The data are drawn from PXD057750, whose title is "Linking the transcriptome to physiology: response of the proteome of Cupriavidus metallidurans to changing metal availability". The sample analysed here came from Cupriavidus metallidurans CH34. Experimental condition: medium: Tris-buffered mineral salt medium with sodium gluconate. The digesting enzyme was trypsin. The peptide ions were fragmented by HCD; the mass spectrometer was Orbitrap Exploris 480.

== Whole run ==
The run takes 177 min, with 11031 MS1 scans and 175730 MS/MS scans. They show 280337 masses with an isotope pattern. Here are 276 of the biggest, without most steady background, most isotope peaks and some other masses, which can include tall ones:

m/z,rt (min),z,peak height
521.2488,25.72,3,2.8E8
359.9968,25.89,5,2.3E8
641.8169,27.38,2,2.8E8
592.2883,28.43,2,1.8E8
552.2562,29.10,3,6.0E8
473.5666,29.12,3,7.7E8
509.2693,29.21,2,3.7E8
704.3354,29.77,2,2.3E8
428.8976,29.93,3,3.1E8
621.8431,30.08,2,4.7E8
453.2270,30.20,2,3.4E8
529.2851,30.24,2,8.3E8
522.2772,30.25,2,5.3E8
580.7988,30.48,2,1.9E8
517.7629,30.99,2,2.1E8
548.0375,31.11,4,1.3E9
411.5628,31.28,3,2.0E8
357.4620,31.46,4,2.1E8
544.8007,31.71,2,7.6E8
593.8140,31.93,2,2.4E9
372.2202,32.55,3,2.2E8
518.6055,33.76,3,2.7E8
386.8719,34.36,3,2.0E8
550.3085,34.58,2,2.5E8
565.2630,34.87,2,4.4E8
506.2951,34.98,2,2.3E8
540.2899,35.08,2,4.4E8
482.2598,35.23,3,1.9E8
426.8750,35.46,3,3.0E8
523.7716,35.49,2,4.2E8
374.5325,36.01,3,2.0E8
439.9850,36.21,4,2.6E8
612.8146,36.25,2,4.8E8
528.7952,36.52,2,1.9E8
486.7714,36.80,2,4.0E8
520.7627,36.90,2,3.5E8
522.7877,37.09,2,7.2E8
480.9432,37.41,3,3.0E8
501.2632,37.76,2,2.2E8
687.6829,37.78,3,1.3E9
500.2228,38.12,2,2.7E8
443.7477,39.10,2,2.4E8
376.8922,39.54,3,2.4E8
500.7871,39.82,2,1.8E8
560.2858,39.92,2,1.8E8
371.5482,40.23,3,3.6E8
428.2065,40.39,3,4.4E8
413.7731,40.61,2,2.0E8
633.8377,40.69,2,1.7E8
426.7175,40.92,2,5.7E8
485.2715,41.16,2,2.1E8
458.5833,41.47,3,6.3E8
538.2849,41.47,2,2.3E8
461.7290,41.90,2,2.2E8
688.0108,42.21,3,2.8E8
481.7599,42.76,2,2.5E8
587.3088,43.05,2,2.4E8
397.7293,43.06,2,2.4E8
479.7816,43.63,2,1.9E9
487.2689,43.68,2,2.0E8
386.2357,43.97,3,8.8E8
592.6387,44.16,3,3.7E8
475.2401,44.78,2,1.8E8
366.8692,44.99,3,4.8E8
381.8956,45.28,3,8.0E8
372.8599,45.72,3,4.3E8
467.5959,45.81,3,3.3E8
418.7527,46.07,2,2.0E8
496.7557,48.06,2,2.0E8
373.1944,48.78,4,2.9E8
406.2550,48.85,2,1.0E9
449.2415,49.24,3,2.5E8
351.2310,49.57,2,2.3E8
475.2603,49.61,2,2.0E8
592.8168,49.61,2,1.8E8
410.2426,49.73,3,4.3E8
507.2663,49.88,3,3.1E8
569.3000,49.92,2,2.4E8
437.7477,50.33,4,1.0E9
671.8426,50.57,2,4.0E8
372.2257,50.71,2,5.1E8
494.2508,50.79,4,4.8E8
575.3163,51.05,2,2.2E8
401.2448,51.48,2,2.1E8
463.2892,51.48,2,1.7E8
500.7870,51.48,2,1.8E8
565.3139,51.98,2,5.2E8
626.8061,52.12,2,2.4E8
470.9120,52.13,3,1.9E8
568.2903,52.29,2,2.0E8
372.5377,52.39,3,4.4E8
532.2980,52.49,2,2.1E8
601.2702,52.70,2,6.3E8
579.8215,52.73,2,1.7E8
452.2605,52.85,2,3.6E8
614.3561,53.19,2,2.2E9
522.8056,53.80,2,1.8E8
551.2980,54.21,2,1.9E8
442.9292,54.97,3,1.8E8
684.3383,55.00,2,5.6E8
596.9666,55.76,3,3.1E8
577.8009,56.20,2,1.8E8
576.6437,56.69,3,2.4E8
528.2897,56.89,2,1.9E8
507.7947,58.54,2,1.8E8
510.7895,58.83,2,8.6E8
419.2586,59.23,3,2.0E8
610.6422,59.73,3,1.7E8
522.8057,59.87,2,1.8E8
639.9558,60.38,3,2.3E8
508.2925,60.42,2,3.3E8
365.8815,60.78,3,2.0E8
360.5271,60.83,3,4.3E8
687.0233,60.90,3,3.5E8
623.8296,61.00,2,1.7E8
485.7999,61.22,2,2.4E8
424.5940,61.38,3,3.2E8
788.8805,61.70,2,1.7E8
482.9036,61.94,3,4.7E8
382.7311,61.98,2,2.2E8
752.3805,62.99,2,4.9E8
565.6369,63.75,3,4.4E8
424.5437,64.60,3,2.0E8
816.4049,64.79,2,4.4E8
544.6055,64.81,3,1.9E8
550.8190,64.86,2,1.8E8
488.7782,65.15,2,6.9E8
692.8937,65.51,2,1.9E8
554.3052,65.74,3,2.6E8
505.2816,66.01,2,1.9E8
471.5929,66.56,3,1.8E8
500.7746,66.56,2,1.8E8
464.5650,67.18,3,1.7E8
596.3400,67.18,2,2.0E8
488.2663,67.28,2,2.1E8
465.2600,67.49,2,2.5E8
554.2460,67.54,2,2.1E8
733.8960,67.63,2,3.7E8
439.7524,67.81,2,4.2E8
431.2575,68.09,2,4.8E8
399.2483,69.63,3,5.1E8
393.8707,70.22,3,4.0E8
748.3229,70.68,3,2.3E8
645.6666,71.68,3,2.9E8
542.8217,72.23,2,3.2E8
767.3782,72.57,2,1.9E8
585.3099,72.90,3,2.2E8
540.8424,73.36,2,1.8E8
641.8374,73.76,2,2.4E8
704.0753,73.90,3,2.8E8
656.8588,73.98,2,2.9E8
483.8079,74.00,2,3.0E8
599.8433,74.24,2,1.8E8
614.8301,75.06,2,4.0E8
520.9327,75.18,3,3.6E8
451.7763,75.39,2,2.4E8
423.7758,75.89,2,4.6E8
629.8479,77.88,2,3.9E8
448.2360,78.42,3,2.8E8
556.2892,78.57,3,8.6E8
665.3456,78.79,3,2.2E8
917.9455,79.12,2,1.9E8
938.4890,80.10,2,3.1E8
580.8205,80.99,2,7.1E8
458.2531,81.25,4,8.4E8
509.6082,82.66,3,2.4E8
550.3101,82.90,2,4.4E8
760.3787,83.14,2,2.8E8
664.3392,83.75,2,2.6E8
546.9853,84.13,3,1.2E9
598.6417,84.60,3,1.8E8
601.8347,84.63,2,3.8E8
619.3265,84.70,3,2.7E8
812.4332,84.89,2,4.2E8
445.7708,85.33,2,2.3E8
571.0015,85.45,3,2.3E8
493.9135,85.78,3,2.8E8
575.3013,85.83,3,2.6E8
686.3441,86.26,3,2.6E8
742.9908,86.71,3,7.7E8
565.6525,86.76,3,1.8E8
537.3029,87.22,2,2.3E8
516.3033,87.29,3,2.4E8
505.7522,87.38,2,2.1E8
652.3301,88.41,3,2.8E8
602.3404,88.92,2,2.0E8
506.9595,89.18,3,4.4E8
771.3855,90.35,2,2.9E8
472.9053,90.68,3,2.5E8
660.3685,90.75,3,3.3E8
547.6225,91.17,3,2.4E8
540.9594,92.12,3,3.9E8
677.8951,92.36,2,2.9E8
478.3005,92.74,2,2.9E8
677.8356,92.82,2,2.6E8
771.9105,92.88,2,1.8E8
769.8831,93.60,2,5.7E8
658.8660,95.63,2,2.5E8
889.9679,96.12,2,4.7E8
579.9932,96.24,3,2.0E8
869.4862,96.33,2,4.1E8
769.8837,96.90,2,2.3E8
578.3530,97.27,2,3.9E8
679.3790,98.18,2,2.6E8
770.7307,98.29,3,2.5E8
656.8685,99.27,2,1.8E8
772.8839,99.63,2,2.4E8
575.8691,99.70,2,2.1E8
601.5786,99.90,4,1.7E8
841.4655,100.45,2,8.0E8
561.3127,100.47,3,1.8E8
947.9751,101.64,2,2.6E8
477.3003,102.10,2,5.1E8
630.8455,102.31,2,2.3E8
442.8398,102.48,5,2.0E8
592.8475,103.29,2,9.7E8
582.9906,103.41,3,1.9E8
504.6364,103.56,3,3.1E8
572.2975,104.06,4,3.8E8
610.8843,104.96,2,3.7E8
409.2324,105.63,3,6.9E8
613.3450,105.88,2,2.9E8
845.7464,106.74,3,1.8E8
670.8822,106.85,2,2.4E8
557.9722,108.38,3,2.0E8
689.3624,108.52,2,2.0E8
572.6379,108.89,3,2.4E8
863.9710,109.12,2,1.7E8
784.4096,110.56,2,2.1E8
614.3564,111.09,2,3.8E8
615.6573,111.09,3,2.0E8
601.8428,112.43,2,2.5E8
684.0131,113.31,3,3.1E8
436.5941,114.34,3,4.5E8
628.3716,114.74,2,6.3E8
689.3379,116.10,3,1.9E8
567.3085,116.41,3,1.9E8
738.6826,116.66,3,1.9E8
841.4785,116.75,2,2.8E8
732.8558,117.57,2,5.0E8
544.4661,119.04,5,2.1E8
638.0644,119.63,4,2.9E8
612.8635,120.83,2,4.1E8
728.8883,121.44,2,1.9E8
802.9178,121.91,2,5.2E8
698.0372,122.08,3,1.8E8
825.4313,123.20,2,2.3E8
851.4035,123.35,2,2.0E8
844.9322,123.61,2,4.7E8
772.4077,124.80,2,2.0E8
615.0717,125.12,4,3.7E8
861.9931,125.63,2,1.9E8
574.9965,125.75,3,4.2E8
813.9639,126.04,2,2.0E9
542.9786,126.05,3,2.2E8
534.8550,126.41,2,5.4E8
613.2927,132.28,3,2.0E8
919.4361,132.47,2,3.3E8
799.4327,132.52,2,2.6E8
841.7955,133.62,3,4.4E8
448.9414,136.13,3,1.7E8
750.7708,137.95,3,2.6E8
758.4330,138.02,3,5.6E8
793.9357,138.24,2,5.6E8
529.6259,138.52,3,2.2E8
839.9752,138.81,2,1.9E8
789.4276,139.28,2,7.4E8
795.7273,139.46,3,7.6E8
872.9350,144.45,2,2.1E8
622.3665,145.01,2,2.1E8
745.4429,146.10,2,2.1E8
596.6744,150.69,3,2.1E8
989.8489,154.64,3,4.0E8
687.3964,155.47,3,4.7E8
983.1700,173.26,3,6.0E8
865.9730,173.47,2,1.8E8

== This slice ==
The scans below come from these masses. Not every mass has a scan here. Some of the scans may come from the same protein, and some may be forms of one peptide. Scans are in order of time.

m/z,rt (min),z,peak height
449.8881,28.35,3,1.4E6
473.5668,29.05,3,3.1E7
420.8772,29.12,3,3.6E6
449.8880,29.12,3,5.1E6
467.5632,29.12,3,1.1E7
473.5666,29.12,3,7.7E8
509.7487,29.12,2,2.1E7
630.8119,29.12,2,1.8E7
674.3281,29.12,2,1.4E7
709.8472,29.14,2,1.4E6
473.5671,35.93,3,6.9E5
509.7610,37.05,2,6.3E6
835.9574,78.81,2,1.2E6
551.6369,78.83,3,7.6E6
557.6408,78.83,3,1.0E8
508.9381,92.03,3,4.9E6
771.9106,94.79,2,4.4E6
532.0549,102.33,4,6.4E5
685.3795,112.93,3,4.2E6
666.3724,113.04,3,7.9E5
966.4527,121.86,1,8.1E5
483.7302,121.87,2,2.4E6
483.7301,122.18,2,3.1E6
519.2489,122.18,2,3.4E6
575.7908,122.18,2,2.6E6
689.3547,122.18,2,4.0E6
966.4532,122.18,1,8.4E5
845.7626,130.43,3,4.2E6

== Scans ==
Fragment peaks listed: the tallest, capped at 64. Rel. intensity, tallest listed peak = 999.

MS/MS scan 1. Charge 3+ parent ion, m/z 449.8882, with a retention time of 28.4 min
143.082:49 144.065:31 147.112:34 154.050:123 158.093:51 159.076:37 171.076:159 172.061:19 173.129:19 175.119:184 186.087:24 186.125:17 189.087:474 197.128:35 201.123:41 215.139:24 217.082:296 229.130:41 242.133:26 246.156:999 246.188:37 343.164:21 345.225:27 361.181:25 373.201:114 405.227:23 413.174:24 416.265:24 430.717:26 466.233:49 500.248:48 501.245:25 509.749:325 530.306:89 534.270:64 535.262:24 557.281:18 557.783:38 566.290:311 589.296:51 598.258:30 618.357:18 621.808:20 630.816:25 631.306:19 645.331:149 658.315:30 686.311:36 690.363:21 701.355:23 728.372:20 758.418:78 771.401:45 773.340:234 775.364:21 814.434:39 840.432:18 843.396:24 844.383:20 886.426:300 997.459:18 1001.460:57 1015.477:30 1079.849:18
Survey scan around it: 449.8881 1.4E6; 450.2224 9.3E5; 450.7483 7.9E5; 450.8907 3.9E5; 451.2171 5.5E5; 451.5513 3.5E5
Peptide candidates:
1) SEISADRVEDAR [very strong]
Source protein: 30S ribosomal protein S1 (rpsA, Q1LQG8)
Ions assigned: 246.156: y(2) | 189.087: a(2) | 509.749: y(9)^2 | 566.290: y(10)^2 | 217.082: b(2) | 175.119: y(1) | 373.201: y(6)^2 | 1001.460: y(9)-NH3 | 589.296: y(5) | 158.093: y(1)-NH3 | 466.233: y(8)^2 | 500.248: internal-DRVE | 201.123: internal-IS | 229.130: y(2)-NH3 | 557.783: y(10)-NH3^2 | 159.076: internal-SA | 430.717: y(7)^2 | 630.816: y(11)^2 | 361.181: y(3) | 843.396: y(7)-NH3 | 621.808: y(11)-H2O^2 | 728.372: y(6)-NH3 | 173.129: internal-IS-CO | 557.281: y(10)-H2O^2

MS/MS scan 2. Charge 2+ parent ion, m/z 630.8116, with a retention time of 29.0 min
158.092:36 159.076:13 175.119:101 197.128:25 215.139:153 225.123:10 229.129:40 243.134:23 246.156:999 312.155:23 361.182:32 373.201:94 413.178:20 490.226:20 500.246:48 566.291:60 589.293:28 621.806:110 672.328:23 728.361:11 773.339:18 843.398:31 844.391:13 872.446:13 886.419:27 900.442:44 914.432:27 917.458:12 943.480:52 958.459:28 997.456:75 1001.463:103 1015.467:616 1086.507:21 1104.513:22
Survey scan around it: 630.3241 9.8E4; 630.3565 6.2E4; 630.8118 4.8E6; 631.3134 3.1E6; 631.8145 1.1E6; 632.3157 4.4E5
Compared with scan 1, this peptide measures about 87.03 Da lighter. Recurring here: that scan's y(1), y(2), y(3), y(5), y(6)^2 and y(10)^2.
Peptide candidates:
1) EISADRVEDAR [very strong]
Source protein: 30S ribosomal protein S1 (rpsA, Q1LQG8)
Ions assigned: 246.156: y(2) | 1015.467: b(9) | 215.139: a(2) | 621.806: precursor-H2O^2 | 1001.463: y(9)-NH3 | 175.119: y(1) | 373.201: y(6)^2 | 997.456: b(9)-H2O | 566.291: y(10)^2 | 500.246: internal-DRVE | 900.442: b(8) | 229.129: y(2)-NH3 | 158.092: y(1)-NH3 | 361.182: y(3) | 843.398: y(7)-NH3 | 589.293: y(5) | 914.432: y(8)-NH3 | 243.134: b(2) | 312.155: b(3)-H2O | 672.328: b(6) | 1086.507: b(10) | 490.226: y(4) | 159.076: internal-SA | 872.446: a(8) | 728.361: y(6)-NH3 | 225.123: b(2)-H2O

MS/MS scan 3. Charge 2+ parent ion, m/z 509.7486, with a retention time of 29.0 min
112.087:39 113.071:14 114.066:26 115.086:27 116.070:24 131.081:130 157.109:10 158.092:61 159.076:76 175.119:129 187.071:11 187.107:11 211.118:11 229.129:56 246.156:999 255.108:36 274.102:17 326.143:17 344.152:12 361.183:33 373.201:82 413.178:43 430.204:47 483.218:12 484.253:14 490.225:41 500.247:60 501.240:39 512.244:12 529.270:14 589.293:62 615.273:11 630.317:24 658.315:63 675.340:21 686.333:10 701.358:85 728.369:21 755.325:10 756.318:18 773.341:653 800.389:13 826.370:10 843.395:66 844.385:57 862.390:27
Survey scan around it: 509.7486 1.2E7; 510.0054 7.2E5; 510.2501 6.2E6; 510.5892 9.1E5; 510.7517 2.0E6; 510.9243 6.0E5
Compared with scan 2, the neutral mass is about 242.13 Da lighter. The two peak together, so the shorter may have broken off the longer in the ion source. The peaks in common include that scan's y(1), y(2), y(3), y(4), y(5) and y(6)^2. Shifted by that mass: that scan's b(6) to 430.204 (b(4) here), b(8) to 658.315 (b(6) here), b(9) to 773.341 (b(7) here), b(10) to 844.385 (b(8) here).
Peptide candidates:
1) SADRVEDAR [very strong]
Source protein: 30S ribosomal protein S1 (rpsA, Q1LQG8)
Ions assigned: 246.156: y(2) | 773.341: b(7) | 131.081: a(2) | 175.119: y(1) | 373.201: y(6)^2 | 159.076: b(2) | 843.395: y(7)-NH3 | 658.315: b(6) | 589.293: y(5) | 158.092: y(1)-NH3 | 500.247: internal-DRVE | 844.385: b(8) | 229.129: y(2)-NH3 | 430.204: b(4) | 413.178: b(4)-NH3 | 490.225: y(4) | 112.087: imm(R-NH3) | 501.240: precursor-NH3^2 | 361.183: y(3) | 630.317: a(6) | 728.369: y(6)-NH3 | 756.318: b(7)-NH3 | 274.102: b(3) | 529.270: b(5) | 512.244: b(5)-NH3 | 344.152: y(3)-NH3 | 187.071: internal-AD | 157.109: y(1)-H2O | 755.325: b(7)-H2O | 826.370: b(8)-H2O

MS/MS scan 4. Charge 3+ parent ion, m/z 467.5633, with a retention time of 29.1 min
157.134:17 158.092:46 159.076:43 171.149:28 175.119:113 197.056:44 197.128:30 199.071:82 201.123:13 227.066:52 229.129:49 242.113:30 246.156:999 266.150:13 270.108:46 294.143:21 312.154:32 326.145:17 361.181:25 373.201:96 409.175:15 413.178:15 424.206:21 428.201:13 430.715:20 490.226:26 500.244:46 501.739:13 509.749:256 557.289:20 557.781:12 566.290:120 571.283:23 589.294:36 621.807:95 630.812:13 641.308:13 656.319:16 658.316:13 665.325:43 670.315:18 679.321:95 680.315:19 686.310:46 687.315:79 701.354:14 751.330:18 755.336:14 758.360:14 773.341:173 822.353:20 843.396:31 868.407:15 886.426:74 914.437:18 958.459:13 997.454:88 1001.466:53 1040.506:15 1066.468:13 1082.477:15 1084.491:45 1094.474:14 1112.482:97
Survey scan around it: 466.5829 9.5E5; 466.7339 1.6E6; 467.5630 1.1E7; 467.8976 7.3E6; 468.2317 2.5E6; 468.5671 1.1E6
Compared with scan 1, this peptide measures about 53.03 Da heavier. The peaks in common include that scan's y(1), y(2), y(3), y(5), y(6)^2, y(7)^2, y(9)^2 and y(10)^2. Moved by the same mass: that scan's b(2) to 270.108 (b(3) here).
Peptide candidates:
1) ASE(-h2o)ISADRVEDAR [moderate]
2) AS(-h2o)EISADRVEDAR [very weak]
The doubt is over which residue is modified.
Source protein: 30S ribosomal protein S1 (rpsA, Q1LQG8)
Ions assigned for the first candidate: 246.156: y(2) | 509.749: y(9)^2 | 566.290: y(10)^2 | 175.119: y(1) | 373.201: y(6)^2 | 621.807: y(11)^2 | 199.071: internal-SE(-h2o) | 1001.466: y(9)-NH3 | 229.129: y(2)-NH3 | 270.108: b(3) | 158.092: y(1)-NH3 | 500.244: internal-DRVE | 665.325: y(12)^2 | 159.076: b(2) | 589.294: y(5) | 312.154: internal-SE(-h2o)I | 843.396: y(7)-NH3 | 242.113: a(3) | 490.226: y(4) | 361.181: y(3) | 571.283: y(5)-H2O | 294.143: internal-SE(-h2o)I-H2O | 557.289: y(10)-H2O^2 | 430.715: y(7)^2 | 914.437: y(8)-NH3 | 656.319: y(12)-H2O^2 | 1040.506: b(10) | 201.123: internal-IS | 557.781: y(10)-NH3^2

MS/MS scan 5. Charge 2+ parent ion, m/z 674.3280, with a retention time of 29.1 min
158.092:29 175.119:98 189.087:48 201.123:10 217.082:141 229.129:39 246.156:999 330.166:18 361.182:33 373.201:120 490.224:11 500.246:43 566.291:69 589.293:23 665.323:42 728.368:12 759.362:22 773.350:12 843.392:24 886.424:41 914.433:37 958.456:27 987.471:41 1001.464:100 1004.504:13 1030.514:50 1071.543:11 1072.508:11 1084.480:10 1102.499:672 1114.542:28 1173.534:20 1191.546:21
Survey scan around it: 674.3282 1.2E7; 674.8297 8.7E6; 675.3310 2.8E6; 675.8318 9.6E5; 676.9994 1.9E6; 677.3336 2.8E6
The same neutral mass as scan 1, in a different charge state. Recurring here: scan 1's b(2), y(1), y(2), y(3), y(5), y(6)^2 and y(10)^2.
Peptide candidates:
1) SEISADRVEDAR [very strong]
Source protein: 30S ribosomal protein S1 (rpsA, Q1LQG8)
Ions assigned: 246.156: y(2) | 1102.499: b(10) | 217.082: b(2) | 373.201: y(6)^2 | 1001.464: y(9)-NH3 | 175.119: y(1) | 566.291: y(10)^2 | 189.087: a(2) | 500.246: internal-DRVE | 665.323: precursor-H2O^2 | 987.471: b(9) | 229.129: y(2)-NH3 | 914.433: y(8)-NH3 | 361.182: y(3) | 158.092: y(1)-NH3 | 1114.542: y(10)-NH3 | 843.392: y(7)-NH3 | 589.293: y(5) | 759.362: b(7) | 1173.534: b(11) | 330.166: b(3) | 728.368: y(6)-NH3 | 490.224: y(4) | 1084.480: b(10)-H2O | 201.123: internal-IS

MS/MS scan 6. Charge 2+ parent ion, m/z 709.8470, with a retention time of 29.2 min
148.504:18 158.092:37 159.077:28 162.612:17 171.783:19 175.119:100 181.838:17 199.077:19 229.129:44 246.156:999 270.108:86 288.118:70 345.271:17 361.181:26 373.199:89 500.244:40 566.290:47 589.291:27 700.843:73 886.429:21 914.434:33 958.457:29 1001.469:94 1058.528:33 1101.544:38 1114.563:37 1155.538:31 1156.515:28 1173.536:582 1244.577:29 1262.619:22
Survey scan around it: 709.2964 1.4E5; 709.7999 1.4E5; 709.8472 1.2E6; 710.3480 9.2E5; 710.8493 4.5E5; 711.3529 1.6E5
Compared with scan 1, this peptide measures about 71.04 Da heavier. Recurring here: that scan's y(1), y(2), y(3), y(5), y(6)^2 and y(10)^2. Shifted by that mass: that scan's b(2) to 288.118 (b(3) here).
Peptide candidates:
1) ASEISADRVEDAR [very strong]
Source protein: 30S ribosomal protein S1 (rpsA, Q1LQG8)
Ions assigned: 246.156: y(2) | 1173.536: b(11) | 175.119: y(1) | 1001.469: y(9)-NH3 | 373.199: y(6)^2 | 270.108: b(3)-H2O | 700.843: precursor-H2O^2 | 288.118: b(3) | 566.290: y(10)^2 | 229.129: y(2)-NH3 | 500.244: internal-DRVE | 158.092: y(1)-NH3 | 914.434: y(8)-NH3 | 1155.538: b(11)-H2O | 1244.577: b(12) | 1156.515: b(11)-NH3 | 159.077: b(2) | 589.291: y(5) | 361.181: y(3)

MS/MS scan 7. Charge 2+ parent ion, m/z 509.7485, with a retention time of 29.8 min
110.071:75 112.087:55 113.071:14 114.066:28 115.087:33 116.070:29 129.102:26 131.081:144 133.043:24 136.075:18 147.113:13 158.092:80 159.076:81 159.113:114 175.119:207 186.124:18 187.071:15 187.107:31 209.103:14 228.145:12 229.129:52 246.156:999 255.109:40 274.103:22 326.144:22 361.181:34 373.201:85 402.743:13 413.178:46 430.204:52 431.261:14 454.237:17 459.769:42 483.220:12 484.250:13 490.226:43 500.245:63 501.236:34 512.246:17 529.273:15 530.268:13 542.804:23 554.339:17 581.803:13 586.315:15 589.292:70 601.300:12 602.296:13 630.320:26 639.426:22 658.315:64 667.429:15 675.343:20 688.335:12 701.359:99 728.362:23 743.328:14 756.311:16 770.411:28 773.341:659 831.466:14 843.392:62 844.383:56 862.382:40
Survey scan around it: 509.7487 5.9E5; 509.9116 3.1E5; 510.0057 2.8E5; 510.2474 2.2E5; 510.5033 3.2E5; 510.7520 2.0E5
Same precursor as scan 3. Shared peaks include scan 3's b(7), b(8), y(1), y(2), y(3), y(4), y(5) and y(6)^2.
Peptide candidates:
1) SADRVEDAR [very strong]
Source protein: 30S ribosomal protein S1 (rpsA, Q1LQG8)
Ions assigned: 246.156: y(2) | 773.341: b(7) | 175.119: y(1) | 131.081: a(2) | 373.201: y(6)^2 | 159.076: b(2) | 158.092: y(1)-NH3 | 589.292: y(5) | 658.315: b(6) | 500.245: internal-DRVE | 843.392: y(7)-NH3 | 844.383: b(8) | 112.087: imm(R-NH3) | 430.204: b(4) | 229.129: y(2)-NH3 | 413.178: b(4)-NH3 | 490.226: y(4) | 501.236: precursor-NH3^2 | 361.181: y(3) | 630.320: a(6) | 728.362: y(6)-NH3 | 274.103: b(3) | 512.246: b(5)-NH3 | 756.311: b(7)-NH3 | 187.071: internal-AD | 529.273: b(5) | 228.145: y(2)-H2O

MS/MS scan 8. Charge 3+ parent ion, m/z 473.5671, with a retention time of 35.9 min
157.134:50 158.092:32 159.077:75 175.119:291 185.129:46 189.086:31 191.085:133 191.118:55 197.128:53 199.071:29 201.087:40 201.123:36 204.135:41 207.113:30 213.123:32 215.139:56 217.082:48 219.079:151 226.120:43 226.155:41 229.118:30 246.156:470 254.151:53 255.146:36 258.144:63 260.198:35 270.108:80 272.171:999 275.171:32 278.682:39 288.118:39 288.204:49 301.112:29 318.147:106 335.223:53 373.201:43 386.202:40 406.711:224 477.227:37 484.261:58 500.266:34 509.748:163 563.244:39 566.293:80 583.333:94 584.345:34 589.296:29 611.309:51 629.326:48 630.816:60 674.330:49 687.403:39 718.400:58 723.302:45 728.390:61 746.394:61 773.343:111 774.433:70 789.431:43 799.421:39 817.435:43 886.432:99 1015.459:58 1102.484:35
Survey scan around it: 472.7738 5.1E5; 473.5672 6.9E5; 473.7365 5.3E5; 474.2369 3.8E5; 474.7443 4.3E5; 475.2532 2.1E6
Same neutral mass as scan 6, at another charge, but 7 min later. Shared peaks include that scan's b(2), b(3), y(1), y(2), y(5), y(6)^2 and y(10)^2.
Peptide candidates:
1) ASEISADRVEDAR [very strong]
Source protein: 30S ribosomal protein S1 (rpsA, Q1LQG8)
Ions assigned: 246.156: y(2) | 175.119: y(1) | 509.748: y(9)^2 | 566.293: y(10)^2 | 270.108: b(3)-H2O | 159.077: b(2) | 630.816: y(11)^2 | 674.330: y(12)^2 | 373.201: y(6)^2 | 288.118: b(3) | 158.092: y(1)-NH3 | 589.296: y(5)

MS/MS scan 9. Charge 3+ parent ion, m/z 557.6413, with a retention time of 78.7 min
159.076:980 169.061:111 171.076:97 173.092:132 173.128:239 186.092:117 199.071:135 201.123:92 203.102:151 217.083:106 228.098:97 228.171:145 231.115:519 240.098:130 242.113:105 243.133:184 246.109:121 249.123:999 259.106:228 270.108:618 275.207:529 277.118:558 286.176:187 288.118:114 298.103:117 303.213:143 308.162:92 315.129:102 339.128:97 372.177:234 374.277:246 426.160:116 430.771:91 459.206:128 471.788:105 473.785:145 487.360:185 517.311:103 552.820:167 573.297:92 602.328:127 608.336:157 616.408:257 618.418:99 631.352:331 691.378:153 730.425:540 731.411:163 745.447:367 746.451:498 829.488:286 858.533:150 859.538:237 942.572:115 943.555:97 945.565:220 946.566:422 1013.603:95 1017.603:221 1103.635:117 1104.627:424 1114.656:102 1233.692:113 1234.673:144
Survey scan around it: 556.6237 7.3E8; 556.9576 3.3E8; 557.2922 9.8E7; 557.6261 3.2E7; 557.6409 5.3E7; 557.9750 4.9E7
Peptide candidates:
1) EGEQITALVVNVDRK [very strong]
Source protein: 30S ribosomal protein S1 (rpsA, Q1LQG8)
Ions assigned: 159.076: a(2) | 730.425: y(6) | 631.352: y(5) | 829.488: y(7) | 286.176: internal-ITA | 303.213: y(2) | 298.103: b(3)-H2O | 426.160: b(4)-H2O | 942.572: y(8) | 288.118: a(3) | 169.061: b(2)-H2O | 471.788: y(8)^2 | 517.311: y(4) | 1114.656: y(10) | 315.129: internal-GEQ | 1013.603: y(9)
Likely also present: GTEFESASLEEIVKK, charge 3, m/z 556.29; its peaks: 275.207: y(2) | 374.277: y(3) | 487.360: y(4) | 745.447: y(6) | 858.533: y(7) | 945.565: y(8) | 1103.635: y(10)

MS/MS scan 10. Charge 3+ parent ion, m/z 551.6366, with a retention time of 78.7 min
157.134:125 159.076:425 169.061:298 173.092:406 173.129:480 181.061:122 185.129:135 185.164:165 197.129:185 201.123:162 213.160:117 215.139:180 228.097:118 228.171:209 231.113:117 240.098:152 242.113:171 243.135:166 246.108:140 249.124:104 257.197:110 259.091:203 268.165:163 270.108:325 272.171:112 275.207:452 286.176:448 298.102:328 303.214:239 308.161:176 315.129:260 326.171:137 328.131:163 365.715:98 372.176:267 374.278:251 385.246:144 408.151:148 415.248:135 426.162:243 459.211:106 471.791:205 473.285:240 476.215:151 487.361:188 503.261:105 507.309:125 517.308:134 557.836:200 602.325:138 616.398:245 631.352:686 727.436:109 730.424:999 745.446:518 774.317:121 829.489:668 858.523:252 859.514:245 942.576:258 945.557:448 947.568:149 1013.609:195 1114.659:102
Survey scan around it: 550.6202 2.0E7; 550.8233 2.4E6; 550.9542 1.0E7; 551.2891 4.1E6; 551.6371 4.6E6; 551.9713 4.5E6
Relative to scan 9, the neutral mass is about 18.01 Da lighter. Recurring here: that scan's y(4), y(5), y(6), y(7), y(8), y(8)^2, y(9) and y(10).
Peptide candidates:
1) (pyro)-EGEQITALVVNVDRK [moderate]
Source protein: 30S ribosomal protein S1 (rpsA, Q1LQG8), if the peptide is right
Ions assigned: 730.424: y(6) | 631.352: y(5) | 829.489: y(7) | 286.176: internal-ITA | 298.102: b(3) | 270.108: a(3) | 169.061: b(2) | 315.129: internal-GEQ | 942.576: y(8) | 426.162: b(4) | 303.214: y(2) | 471.791: y(8)^2 | 557.836: y(10)^2 | 1013.609: y(9) | 268.165: internal-ITA-H2O | 408.151: b(4)-H2O | 385.246: internal-TALV | 415.248: y(7)^2 | 517.308: y(4) | 507.309: y(9)^2 | 1114.659: y(10) | 365.715: y(6)^2

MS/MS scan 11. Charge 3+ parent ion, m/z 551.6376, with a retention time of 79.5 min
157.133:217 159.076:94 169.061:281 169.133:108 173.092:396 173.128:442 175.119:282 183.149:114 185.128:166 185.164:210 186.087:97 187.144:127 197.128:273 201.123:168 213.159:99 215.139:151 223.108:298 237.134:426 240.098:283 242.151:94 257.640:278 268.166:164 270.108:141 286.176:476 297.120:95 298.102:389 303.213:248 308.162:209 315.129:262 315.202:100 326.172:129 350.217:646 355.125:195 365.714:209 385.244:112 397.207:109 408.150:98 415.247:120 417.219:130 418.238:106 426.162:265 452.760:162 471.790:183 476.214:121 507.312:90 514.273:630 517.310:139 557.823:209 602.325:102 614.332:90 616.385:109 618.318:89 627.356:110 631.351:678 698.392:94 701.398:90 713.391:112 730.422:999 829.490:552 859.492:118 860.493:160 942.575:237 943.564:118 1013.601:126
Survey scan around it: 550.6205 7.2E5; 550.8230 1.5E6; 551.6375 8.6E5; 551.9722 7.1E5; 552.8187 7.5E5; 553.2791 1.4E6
Against scan 9, the neutral mass is about 18.01 Da lighter. Recurring here: that scan's y(2), y(4), y(5), y(6), y(7), y(8), y(8)^2 and y(9).
Peptide candidates:
1) (pyro)-EGEQITALVVNVDRK [moderate]
Source protein: 30S ribosomal protein S1 (rpsA, Q1LQG8), if the peptide is right
Ions assigned: 730.422: y(6) | 631.351: y(5) | 829.490: y(7) | 286.176: internal-ITA | 298.102: b(3) | 169.061: b(2) | 426.162: b(4) | 315.129: internal-GEQ | 303.213: y(2) | 942.575: y(8) | 365.714: y(6)^2 | 557.823: y(10)^2 | 471.790: y(8)^2 | 268.166: internal-ITA-H2O | 270.108: a(3) | 517.310: y(4) | 1013.601: y(9) | 415.247: y(7)^2 | 713.391: y(6)-NH3 | 385.244: internal-TALV | 418.238: y(3) | 408.150: b(4)-H2O | 297.120: internal-GEQ-H2O | 507.312: y(9)^2 | 614.332: y(5)-NH3

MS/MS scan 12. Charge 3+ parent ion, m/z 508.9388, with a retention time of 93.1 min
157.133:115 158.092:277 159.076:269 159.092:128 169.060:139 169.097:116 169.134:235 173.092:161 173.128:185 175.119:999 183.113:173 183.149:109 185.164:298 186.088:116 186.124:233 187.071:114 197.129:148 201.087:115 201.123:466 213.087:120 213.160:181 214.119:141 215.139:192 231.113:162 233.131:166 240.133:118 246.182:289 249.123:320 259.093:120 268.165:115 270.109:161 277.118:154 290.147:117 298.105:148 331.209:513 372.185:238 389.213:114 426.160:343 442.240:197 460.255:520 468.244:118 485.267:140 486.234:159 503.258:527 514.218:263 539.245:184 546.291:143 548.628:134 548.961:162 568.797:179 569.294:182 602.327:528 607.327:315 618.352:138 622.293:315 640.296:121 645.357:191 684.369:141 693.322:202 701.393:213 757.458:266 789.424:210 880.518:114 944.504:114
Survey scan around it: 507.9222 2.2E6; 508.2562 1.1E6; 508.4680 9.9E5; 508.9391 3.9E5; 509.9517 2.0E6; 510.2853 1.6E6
Peptide candidates:
1) EGEQIT(-h2o)ALVVNVDR [moderate]
2) EGE(-h2o)QITALVVNVDR [very weak]
The doubt is over which residue is modified.
Source protein: 30S ribosomal protein S1 (rpsA, Q1LQG8)
Ions assigned for the first candidate: 175.119: y(1) | 602.327: y(5) | 503.258: y(4) | 426.160: b(4)-H2O | 158.092: y(1)-NH3 | 159.076: a(2) | 372.185: y(3)-NH3 | 701.393: y(6) | 693.322: b(7)-H2O | 539.245: b(5)-H2O | 486.234: y(4)-NH3 | 298.105: b(3)-H2O | 684.369: y(6)-NH3 | 169.060: b(2)-H2O | 640.296: b(6) | 290.147: y(2) | 268.165: internal-IT(-h2o)A | 187.071: b(2) | 389.213: y(3)

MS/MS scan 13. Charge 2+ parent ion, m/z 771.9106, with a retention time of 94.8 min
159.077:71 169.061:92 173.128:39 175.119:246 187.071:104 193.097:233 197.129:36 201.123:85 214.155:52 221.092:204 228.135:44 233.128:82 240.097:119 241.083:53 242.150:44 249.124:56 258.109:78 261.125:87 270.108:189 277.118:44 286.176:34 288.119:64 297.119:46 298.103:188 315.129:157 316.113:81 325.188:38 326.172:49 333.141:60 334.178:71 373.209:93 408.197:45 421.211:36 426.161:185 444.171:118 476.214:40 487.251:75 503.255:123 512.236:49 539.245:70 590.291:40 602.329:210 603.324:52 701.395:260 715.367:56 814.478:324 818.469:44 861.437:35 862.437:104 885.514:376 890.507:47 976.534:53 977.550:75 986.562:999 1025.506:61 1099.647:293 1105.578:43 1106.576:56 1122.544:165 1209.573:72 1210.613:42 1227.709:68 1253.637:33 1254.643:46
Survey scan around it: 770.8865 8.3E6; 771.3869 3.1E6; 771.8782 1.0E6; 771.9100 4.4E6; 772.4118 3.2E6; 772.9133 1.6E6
Relative to scan 9, the neutral mass is about 128.10 Da lighter. Moved by the same mass: scan 9's y(2) to 175.119 (y(1) here), y(5) to 503.255 (y(4) here), y(6) to 602.329 (y(5) here), y(7) to 701.395 (y(6) here), y(8) to 814.478 (y(7) here).
Peptide candidates:
1) EGEQITALVVNVDR [very strong]
Source protein: 30S ribosomal protein S1 (rpsA, Q1LQG8)
Ions assigned: 986.562: y(9) | 885.514: y(8) | 814.478: y(7) | 1099.647: y(10) | 701.395: y(6) | 175.119: y(1) | 602.329: y(5) | 298.103: b(3)-H2O | 426.161: b(4)-H2O | 315.129: internal-GEQ | 503.255: y(4) | 240.097: internal-EQ-H2O | 444.171: b(4) | 187.071: b(2) | 169.061: b(2)-H2O | 316.113: b(3) | 258.109: internal-EQ | 159.077: a(2) | 539.245: b(5)-H2O | 1227.709: y(11) | 288.119: a(3) | 214.155: internal-QI-CO | 297.119: internal-GEQ-H2O | 242.150: internal-QI | 286.176: internal-ITA

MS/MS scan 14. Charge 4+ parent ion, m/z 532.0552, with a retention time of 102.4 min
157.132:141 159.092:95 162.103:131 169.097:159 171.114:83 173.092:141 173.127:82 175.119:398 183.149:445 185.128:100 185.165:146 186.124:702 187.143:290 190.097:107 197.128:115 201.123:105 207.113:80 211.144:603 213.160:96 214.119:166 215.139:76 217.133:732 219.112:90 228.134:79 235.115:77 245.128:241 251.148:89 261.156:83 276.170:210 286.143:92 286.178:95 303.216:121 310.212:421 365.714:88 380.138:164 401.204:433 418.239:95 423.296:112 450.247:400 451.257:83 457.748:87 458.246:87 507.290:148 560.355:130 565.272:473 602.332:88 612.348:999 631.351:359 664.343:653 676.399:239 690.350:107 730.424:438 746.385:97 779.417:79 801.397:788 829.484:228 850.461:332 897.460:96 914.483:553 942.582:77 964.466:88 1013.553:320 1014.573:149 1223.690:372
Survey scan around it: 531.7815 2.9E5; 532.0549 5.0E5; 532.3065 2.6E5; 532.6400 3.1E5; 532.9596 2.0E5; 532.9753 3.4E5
Relative to scan 9, the neutral mass is about 454.29 Da heavier. The peaks in common include scan 9's y(2), y(5), y(6), y(7) and y(8).
Peptide candidates:
1) NVLKEGEQITALVVNVDRK [strong]
Source protein: 30S ribosomal protein S1 (rpsA, Q1LQG8)
Ions assigned: 186.124: a(2) | 730.424: y(6) | 631.351: y(5) | 829.484: y(7) | 214.119: b(2) | 303.216: y(2) | 418.239: y(3) | 365.714: y(6)^2 | 942.582: y(8)

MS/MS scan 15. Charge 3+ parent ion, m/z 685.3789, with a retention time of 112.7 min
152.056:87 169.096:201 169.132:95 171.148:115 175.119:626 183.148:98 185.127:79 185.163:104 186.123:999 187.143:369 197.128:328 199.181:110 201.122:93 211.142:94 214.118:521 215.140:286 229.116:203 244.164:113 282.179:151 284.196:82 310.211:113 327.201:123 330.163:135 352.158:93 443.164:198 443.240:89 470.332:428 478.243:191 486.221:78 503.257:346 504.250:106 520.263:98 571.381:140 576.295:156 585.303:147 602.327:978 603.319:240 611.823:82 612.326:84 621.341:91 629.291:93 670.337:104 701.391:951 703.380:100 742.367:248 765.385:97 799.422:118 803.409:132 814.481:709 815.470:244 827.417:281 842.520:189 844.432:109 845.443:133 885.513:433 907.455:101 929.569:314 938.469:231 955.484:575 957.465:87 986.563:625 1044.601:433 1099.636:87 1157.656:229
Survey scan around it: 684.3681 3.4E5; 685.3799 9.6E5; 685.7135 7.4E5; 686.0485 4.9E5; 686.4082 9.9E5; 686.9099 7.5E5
Compared with scan 13, this peptide measures about 511.31 Da heavier. Recurring here: that scan's y(1), y(4), y(5), y(6), y(7), y(8), y(9) and y(10). Shifted by that mass: that scan's b(3) to 827.417 (b(7) here), b(4) to 955.484 (b(8) here).
Peptide candidates:
1) NVLK(cam)EGEQITALVVNVDR [moderate]
Source protein: 30S ribosomal protein S1 (rpsA, Q1LQG8), if the peptide is right
Ions assigned: 186.123: a(2) | 602.327: y(5) | 701.391: y(6) | 814.481: y(7) | 175.119: y(1) | 986.563: y(9) | 955.484: b(8) | 214.118: b(2) | 885.513: y(8) | 187.143: internal-IT-CO | 503.257: y(4) | 197.128: internal-IT-H2O | 215.140: internal-IT | 827.417: b(7) | 938.469: b(8)-NH3 | 478.243: b(8)^2 | 576.295: b(10)-H2O^2 | 585.303: b(10)^2 | 327.201: b(3) | 1099.636: y(10) | 612.326: b(11)-NH3^2 | 611.823: b(11)-H2O^2 | 284.196: internal-ALV | 185.127: internal-AL | 486.221: y(4)-NH3

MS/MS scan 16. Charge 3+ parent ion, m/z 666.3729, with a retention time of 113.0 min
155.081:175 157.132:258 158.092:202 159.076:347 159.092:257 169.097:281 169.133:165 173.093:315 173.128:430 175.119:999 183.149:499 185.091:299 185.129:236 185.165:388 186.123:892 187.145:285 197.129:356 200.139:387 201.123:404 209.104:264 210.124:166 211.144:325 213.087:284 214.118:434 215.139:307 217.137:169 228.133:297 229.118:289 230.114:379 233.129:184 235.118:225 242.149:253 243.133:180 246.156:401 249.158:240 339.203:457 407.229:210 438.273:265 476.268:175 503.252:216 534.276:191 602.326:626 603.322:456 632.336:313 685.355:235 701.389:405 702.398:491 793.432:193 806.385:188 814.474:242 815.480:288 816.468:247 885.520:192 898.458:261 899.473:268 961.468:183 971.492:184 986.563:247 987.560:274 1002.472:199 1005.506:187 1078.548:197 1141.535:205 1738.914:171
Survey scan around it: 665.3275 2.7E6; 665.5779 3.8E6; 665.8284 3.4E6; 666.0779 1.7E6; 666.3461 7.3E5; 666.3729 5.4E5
Compared with scan 14, this peptide measures about 128.09 Da lighter. Recurring here: scan 14's b(2). Shifted by that mass: that scan's y(2) to 175.119 (y(1) here), y(5) to 503.252 (y(4) here), y(6) to 602.326 (y(5) here), y(7) to 701.389 (y(6) here), y(8) to 814.474 (y(7) here).
Peptide candidates:
1) NVLKEGEQITALVVNVDR [very strong]
Source protein: 30S ribosomal protein S1 (rpsA, Q1LQG8)
Ions assigned: 175.119: y(1) | 186.123: a(2) | 602.326: y(5) | 214.118: b(2) | 701.389: y(6) | 987.560: y(9) isotope | 438.273: b(4)-NH3 | 898.458: b(8) | 986.563: y(9) | 814.474: y(7) | 503.252: y(4) | 158.092: y(1)-NH3 | 885.520: y(8)

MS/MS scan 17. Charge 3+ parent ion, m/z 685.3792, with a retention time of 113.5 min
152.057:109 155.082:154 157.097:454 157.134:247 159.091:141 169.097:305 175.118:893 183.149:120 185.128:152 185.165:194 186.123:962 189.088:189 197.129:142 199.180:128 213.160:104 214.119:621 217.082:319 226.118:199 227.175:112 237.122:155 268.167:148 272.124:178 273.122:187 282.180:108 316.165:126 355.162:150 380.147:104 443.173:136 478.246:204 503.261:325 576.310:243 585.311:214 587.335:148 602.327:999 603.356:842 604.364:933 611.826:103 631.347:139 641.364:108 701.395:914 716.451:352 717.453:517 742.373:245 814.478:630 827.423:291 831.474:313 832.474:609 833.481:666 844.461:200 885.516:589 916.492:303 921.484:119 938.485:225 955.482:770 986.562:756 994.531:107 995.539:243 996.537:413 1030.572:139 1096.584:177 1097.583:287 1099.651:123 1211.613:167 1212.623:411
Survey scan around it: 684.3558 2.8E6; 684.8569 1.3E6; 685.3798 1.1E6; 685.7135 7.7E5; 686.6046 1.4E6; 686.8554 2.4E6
Compared with scan 16, the neutral mass is about 57.02 Da heavier. Shared peaks include that scan's b(2), y(1), y(4), y(5), y(6), y(7), y(8) and y(9). Shifted by that mass: scan 16's b(8) to 955.482.
Peptide candidates:
1) NVLK(cam)EGEQITALVVNVDR [moderate]
Source protein: 30S ribosomal protein S1 (rpsA, Q1LQG8), if the peptide is right
Ions assigned: 602.327: y(5) | 186.123: a(2) | 701.395: y(6) | 175.118: y(1) | 955.482: b(8) | 986.562: y(9) | 814.478: y(7) | 214.119: b(2) | 885.516: y(8) | 503.261: y(4) | 827.423: b(7) | 157.134: internal-AL-CO | 576.310: b(10)-H2O^2 | 585.311: b(10)^2 | 478.246: b(8)^2 | 185.165: internal-VL-CO | 273.122: y(2)-NH3 | 185.128: internal-AL | 1099.651: y(10) | 641.364: b(5) | 213.160: internal-VL | 611.826: b(11)-H2O^2

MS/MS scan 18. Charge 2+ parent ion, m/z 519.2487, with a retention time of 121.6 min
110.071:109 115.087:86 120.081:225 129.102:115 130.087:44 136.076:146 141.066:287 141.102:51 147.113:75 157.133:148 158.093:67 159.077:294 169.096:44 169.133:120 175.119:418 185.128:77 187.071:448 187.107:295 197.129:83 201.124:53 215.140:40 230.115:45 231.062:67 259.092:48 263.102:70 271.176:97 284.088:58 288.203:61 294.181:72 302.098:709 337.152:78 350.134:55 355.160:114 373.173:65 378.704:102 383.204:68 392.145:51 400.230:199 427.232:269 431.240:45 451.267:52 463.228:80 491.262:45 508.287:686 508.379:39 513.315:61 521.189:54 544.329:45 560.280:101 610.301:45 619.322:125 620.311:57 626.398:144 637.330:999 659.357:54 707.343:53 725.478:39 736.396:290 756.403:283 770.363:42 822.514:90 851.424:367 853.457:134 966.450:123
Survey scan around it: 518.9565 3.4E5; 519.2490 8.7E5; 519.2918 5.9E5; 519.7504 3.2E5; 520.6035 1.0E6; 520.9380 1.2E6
Peptide candidates:
1) ADDVEGYLR [very strong]
Source protein: 30S ribosomal protein S1 (rpsA, Q1LQG8)
Ions assigned: 637.330: y(5) | 302.098: b(3) | 508.287: y(4) | 187.071: b(2) | 175.119: y(1) | 851.424: y(7) | 159.077: a(2) | 736.396: y(6) | 136.076: imm(Y) | 619.322: y(5)-H2O | 966.450: y(8) | 271.176: y(2)-NH3 | 231.062: internal-DD | 158.093: y(1)-NH3 | 288.203: y(2) | 284.088: b(3)-H2O | 350.134: internal-EGY | 451.267: y(3) | 491.262: y(4)-NH3

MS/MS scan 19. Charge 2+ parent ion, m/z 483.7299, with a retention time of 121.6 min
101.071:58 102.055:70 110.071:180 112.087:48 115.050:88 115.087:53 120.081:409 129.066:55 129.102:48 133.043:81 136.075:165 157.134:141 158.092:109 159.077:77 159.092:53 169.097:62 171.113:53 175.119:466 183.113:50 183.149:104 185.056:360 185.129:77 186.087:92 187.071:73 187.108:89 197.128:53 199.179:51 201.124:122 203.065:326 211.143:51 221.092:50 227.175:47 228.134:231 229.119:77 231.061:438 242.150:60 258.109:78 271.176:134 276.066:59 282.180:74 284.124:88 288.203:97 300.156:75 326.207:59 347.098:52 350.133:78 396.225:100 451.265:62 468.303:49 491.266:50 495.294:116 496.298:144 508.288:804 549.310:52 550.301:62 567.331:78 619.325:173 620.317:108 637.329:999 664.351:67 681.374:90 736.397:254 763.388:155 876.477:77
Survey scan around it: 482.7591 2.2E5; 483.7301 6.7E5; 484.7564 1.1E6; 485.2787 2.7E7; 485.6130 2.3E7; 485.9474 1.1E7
Against scan 18, the neutral mass is about 71.04 Da lighter. Recurring here: that scan's y(1), y(2), y(3), y(4), y(5) and y(6). Shifted by that mass: scan 18's b(3) to 231.061 (b(2) here).
Peptide candidates:
1) DDVEGYLR [very strong]
Source protein: 30S ribosomal protein S1 (rpsA, Q1LQG8)
Ions assigned: 637.329: y(5) | 508.288: y(4) | 175.119: y(1) | 231.061: b(2) | 203.065: a(2) | 736.397: y(6) | 619.325: y(5)-H2O | 136.075: imm(Y) | 271.176: y(2)-NH3 | 201.124: internal-VE-CO | 158.092: y(1)-NH3 | 288.203: y(2) | 350.133: internal-EGY | 229.119: internal-VE | 159.077: internal-EG-CO | 187.071: internal-EG | 102.055: imm(E) | 451.265: y(3) | 221.092: internal-GY | 491.266: y(4)-NH3 | 112.087: imm(R-NH3)

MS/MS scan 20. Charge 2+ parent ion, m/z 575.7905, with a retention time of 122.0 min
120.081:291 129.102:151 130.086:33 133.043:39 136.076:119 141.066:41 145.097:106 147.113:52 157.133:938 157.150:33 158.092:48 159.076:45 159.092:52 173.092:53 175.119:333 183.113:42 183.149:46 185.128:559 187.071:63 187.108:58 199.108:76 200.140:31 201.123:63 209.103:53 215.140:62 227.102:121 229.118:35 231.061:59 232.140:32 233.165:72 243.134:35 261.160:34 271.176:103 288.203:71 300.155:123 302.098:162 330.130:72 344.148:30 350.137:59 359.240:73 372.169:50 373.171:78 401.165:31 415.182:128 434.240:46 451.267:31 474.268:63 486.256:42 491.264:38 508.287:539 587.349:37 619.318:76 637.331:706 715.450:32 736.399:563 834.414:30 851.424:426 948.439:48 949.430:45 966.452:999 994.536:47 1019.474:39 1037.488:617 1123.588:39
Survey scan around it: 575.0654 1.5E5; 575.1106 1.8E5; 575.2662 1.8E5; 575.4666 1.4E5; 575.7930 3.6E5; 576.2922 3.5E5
Against scan 18, this peptide measures about 113.08 Da heavier. The two peak together, so the shorter may have broken off the longer in the ion source. Shared peaks include that scan's y(1), y(2), y(3), y(4), y(5), y(6), y(7) and y(8). Shifted by that mass: scan 18's b(2) to 300.155 (b(3) here), b(3) to 415.182 (b(4) here).
Peptide candidates:
1) LADDVEGYLR [very strong]
Source protein: 30S ribosomal protein S1 (rpsA, Q1LQG8)
Ions assigned: 966.452: y(8) | 157.133: a(2) | 637.331: y(5) | 1037.488: y(9) | 736.399: y(6) | 185.128: b(2) | 508.287: y(4) | 851.424: y(7) | 175.119: y(1) | 302.098: internal-ADD | 415.182: b(4) | 300.155: b(3) | 136.076: imm(Y) | 271.176: y(2)-NH3 | 619.318: y(5)-H2O | 330.130: internal-DDV | 288.203: y(2) | 201.123: internal-VE-CO | 187.071: internal-AD | 231.061: internal-DD | 350.137: internal-EGY | 158.092: y(1)-NH3 | 948.439: y(8)-H2O | 434.240: y(3)-NH3 | 159.076: internal-AD-CO | 949.430: y(8)-NH3 | 1019.474: y(9)-H2O | 491.264: y(4)-NH3 | 229.118: internal-VE | 401.165: internal-ADDV | 451.267: y(3)

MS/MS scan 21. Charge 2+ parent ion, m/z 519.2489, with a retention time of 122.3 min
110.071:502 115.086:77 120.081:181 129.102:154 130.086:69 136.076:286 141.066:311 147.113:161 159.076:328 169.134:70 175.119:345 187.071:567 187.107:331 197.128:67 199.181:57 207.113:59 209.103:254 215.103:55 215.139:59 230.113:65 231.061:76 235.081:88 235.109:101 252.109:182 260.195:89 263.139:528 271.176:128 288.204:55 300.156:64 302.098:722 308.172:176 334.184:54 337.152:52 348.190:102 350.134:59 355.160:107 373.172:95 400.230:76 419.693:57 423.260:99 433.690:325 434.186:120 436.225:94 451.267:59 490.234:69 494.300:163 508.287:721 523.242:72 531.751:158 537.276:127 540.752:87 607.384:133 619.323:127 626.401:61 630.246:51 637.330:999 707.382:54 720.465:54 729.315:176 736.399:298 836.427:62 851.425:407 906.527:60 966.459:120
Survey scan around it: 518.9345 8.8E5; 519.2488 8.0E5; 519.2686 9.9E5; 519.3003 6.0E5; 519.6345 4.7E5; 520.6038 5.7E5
The same precursor as scan 18. Shared peaks include that scan's y(1), y(2), y(3), y(4), y(5), y(6), y(7) and y(8).
Peptide candidates:
1) ADDVEGYLR [very strong]
Source protein: 30S ribosomal protein S1 (rpsA, Q1LQG8)
Ions assigned: 637.330: y(5) | 302.098: b(3) | 508.287: y(4) | 187.071: b(2) | 851.425: y(7) | 175.119: y(1) | 187.107: internal-DV-CO | 159.076: a(2) | 736.399: y(6) | 136.076: imm(Y) | 271.176: y(2)-NH3 | 619.323: y(5)-H2O | 966.459: y(8) | 231.061: internal-DD | 350.134: internal-EGY | 451.267: y(3) | 215.103: internal-DV | 288.204: y(2)

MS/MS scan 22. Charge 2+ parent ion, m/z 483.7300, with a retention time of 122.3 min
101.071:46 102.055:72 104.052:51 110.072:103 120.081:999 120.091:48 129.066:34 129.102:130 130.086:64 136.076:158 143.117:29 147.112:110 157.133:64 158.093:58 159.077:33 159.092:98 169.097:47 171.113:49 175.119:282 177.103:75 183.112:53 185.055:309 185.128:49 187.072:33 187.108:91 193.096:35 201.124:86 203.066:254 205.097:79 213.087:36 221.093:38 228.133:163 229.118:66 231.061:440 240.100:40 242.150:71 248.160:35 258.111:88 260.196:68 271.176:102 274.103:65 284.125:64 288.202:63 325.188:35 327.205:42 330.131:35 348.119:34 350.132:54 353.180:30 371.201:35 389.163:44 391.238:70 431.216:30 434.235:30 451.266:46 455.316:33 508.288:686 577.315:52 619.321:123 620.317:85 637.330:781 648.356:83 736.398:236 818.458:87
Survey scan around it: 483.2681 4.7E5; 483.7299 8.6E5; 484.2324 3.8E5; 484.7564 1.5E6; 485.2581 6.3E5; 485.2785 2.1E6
Same precursor as scan 19. The peaks in common include that scan's b(2), y(1), y(2), y(3), y(4), y(5) and y(6).
Peptide candidates:
1) DDVEGYLR [very strong]
Source protein: 30S ribosomal protein S1 (rpsA, Q1LQG8)
Ions assigned: 637.330: y(5) | 508.288: y(4) | 231.061: b(2) | 175.119: y(1) | 203.066: a(2) | 736.398: y(6) | 136.076: imm(Y) | 619.321: y(5)-H2O | 271.176: y(2)-NH3 | 201.124: internal-VE-CO | 102.055: imm(E) | 229.118: internal-VE | 288.202: y(2) | 158.093: y(1)-NH3 | 350.132: internal-EGY | 451.266: y(3) | 221.093: internal-GY | 193.096: internal-GY-CO | 330.131: b(3) | 187.072: internal-EG | 159.077: internal-EG-CO | 434.235: y(3)-NH3

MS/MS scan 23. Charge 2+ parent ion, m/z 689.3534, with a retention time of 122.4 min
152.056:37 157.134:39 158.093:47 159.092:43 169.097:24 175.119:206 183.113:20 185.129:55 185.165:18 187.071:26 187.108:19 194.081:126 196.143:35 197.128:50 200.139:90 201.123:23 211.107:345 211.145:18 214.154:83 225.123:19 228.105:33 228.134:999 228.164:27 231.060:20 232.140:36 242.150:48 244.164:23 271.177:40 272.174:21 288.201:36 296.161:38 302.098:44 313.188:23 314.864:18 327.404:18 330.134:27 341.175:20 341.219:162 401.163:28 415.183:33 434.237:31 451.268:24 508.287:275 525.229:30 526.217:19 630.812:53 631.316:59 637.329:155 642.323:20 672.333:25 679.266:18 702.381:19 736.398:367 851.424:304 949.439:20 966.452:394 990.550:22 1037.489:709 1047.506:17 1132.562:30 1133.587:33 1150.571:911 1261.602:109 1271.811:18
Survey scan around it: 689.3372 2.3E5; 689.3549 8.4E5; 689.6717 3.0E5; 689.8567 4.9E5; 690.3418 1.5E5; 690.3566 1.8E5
Against scan 20, the neutral mass is about 227.13 Da heavier. The two peak together, so the shorter may have broken off the longer in the ion source. The peaks in common include scan 20's y(2), y(3), y(4), y(5), y(6), y(7), y(8) and y(9).
Peptide candidates:
1) VQLADDVEGYLR [very strong]
Source protein: 30S ribosomal protein S1 (rpsA, Q1LQG8)
Ions assigned: 228.134: b(2) | 1150.571: y(10) | 1037.489: y(9) | 966.452: y(8) | 736.398: y(6) | 211.107: b(2)-NH3 | 851.424: y(7) | 508.287: y(4) | 175.119: y(1) | 341.219: b(3) | 637.329: y(5) | 1261.602: y(11)-NH3 | 200.139: a(2) | 214.154: internal-QL-CO | 631.316: y(11)-H2O^2 isotope | 185.129: internal-LA | 630.812: y(11)-H2O^2 | 242.150: internal-QL | 158.093: y(1)-NH3 | 302.098: internal-ADD | 271.177: y(2)-NH3 | 157.134: internal-LA-CO | 288.201: y(2) | 415.183: internal-LADD | 434.237: y(3)-NH3 | 1132.562: y(10)-H2O | 401.163: internal-ADDV | 187.071: internal-AD | 451.268: y(3) | 313.188: internal-QLA | 231.060: internal-DD

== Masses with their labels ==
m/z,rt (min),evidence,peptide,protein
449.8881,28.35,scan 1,SEISADRVEDAR,rpsA
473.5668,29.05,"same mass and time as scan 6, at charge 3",ASEISADRVEDAR,rpsA
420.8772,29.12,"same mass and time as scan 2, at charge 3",EISADRVEDAR,rpsA
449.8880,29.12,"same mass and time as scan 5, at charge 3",SEISADRVEDAR,rpsA
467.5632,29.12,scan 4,ASE(-h2o)ISADRVEDAR (site uncertain),rpsA
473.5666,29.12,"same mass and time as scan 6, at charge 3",ASEISADRVEDAR,rpsA
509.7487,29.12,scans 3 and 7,SADRVEDAR,rpsA
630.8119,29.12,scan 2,EISADRVEDAR,rpsA
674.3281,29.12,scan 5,SEISADRVEDAR,rpsA
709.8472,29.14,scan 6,ASEISADRVEDAR,rpsA
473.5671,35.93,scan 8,ASEISADRVEDAR,rpsA
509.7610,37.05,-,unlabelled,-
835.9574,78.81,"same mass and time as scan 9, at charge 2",EGEQITALVVNVDRK,rpsA
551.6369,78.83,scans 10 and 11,(pyro)-EGEQITALVVNVDRK (uncertain),"rpsA, if the peptide is right"
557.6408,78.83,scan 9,EGEQITALVVNVDRK,rpsA
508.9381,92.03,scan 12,EGEQIT(-h2o)ALVVNVDR (site uncertain),rpsA
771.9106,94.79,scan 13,EGEQITALVVNVDR,rpsA
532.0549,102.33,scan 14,NVLKEGEQITALVVNVDRK,rpsA
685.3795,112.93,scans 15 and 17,NVLK(cam)EGEQITALVVNVDR (uncertain),"rpsA, if the peptide is right"
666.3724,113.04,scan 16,NVLKEGEQITALVVNVDR,rpsA
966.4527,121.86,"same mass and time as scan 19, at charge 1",DDVEGYLR,rpsA
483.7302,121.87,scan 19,DDVEGYLR,rpsA
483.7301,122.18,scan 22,DDVEGYLR,rpsA
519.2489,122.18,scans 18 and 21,ADDVEGYLR,rpsA
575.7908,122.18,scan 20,LADDVEGYLR,rpsA
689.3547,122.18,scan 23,VQLADDVEGYLR,rpsA
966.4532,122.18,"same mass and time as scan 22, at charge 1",DDVEGYLR,rpsA
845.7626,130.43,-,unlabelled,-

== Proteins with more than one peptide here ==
- Scans 1, 2, 3, 4, 5, 6, 7, 8, 9, 12, 13, 14, 16, 18, 19, 20, 21, 22 and 23: 12 peptides of 30S ribosomal protein S1 (rpsA, Q1LQG8). These scans cover residues 473-516 of its 564 residues. Scans 10, 11, 15 and 17 may belong here too.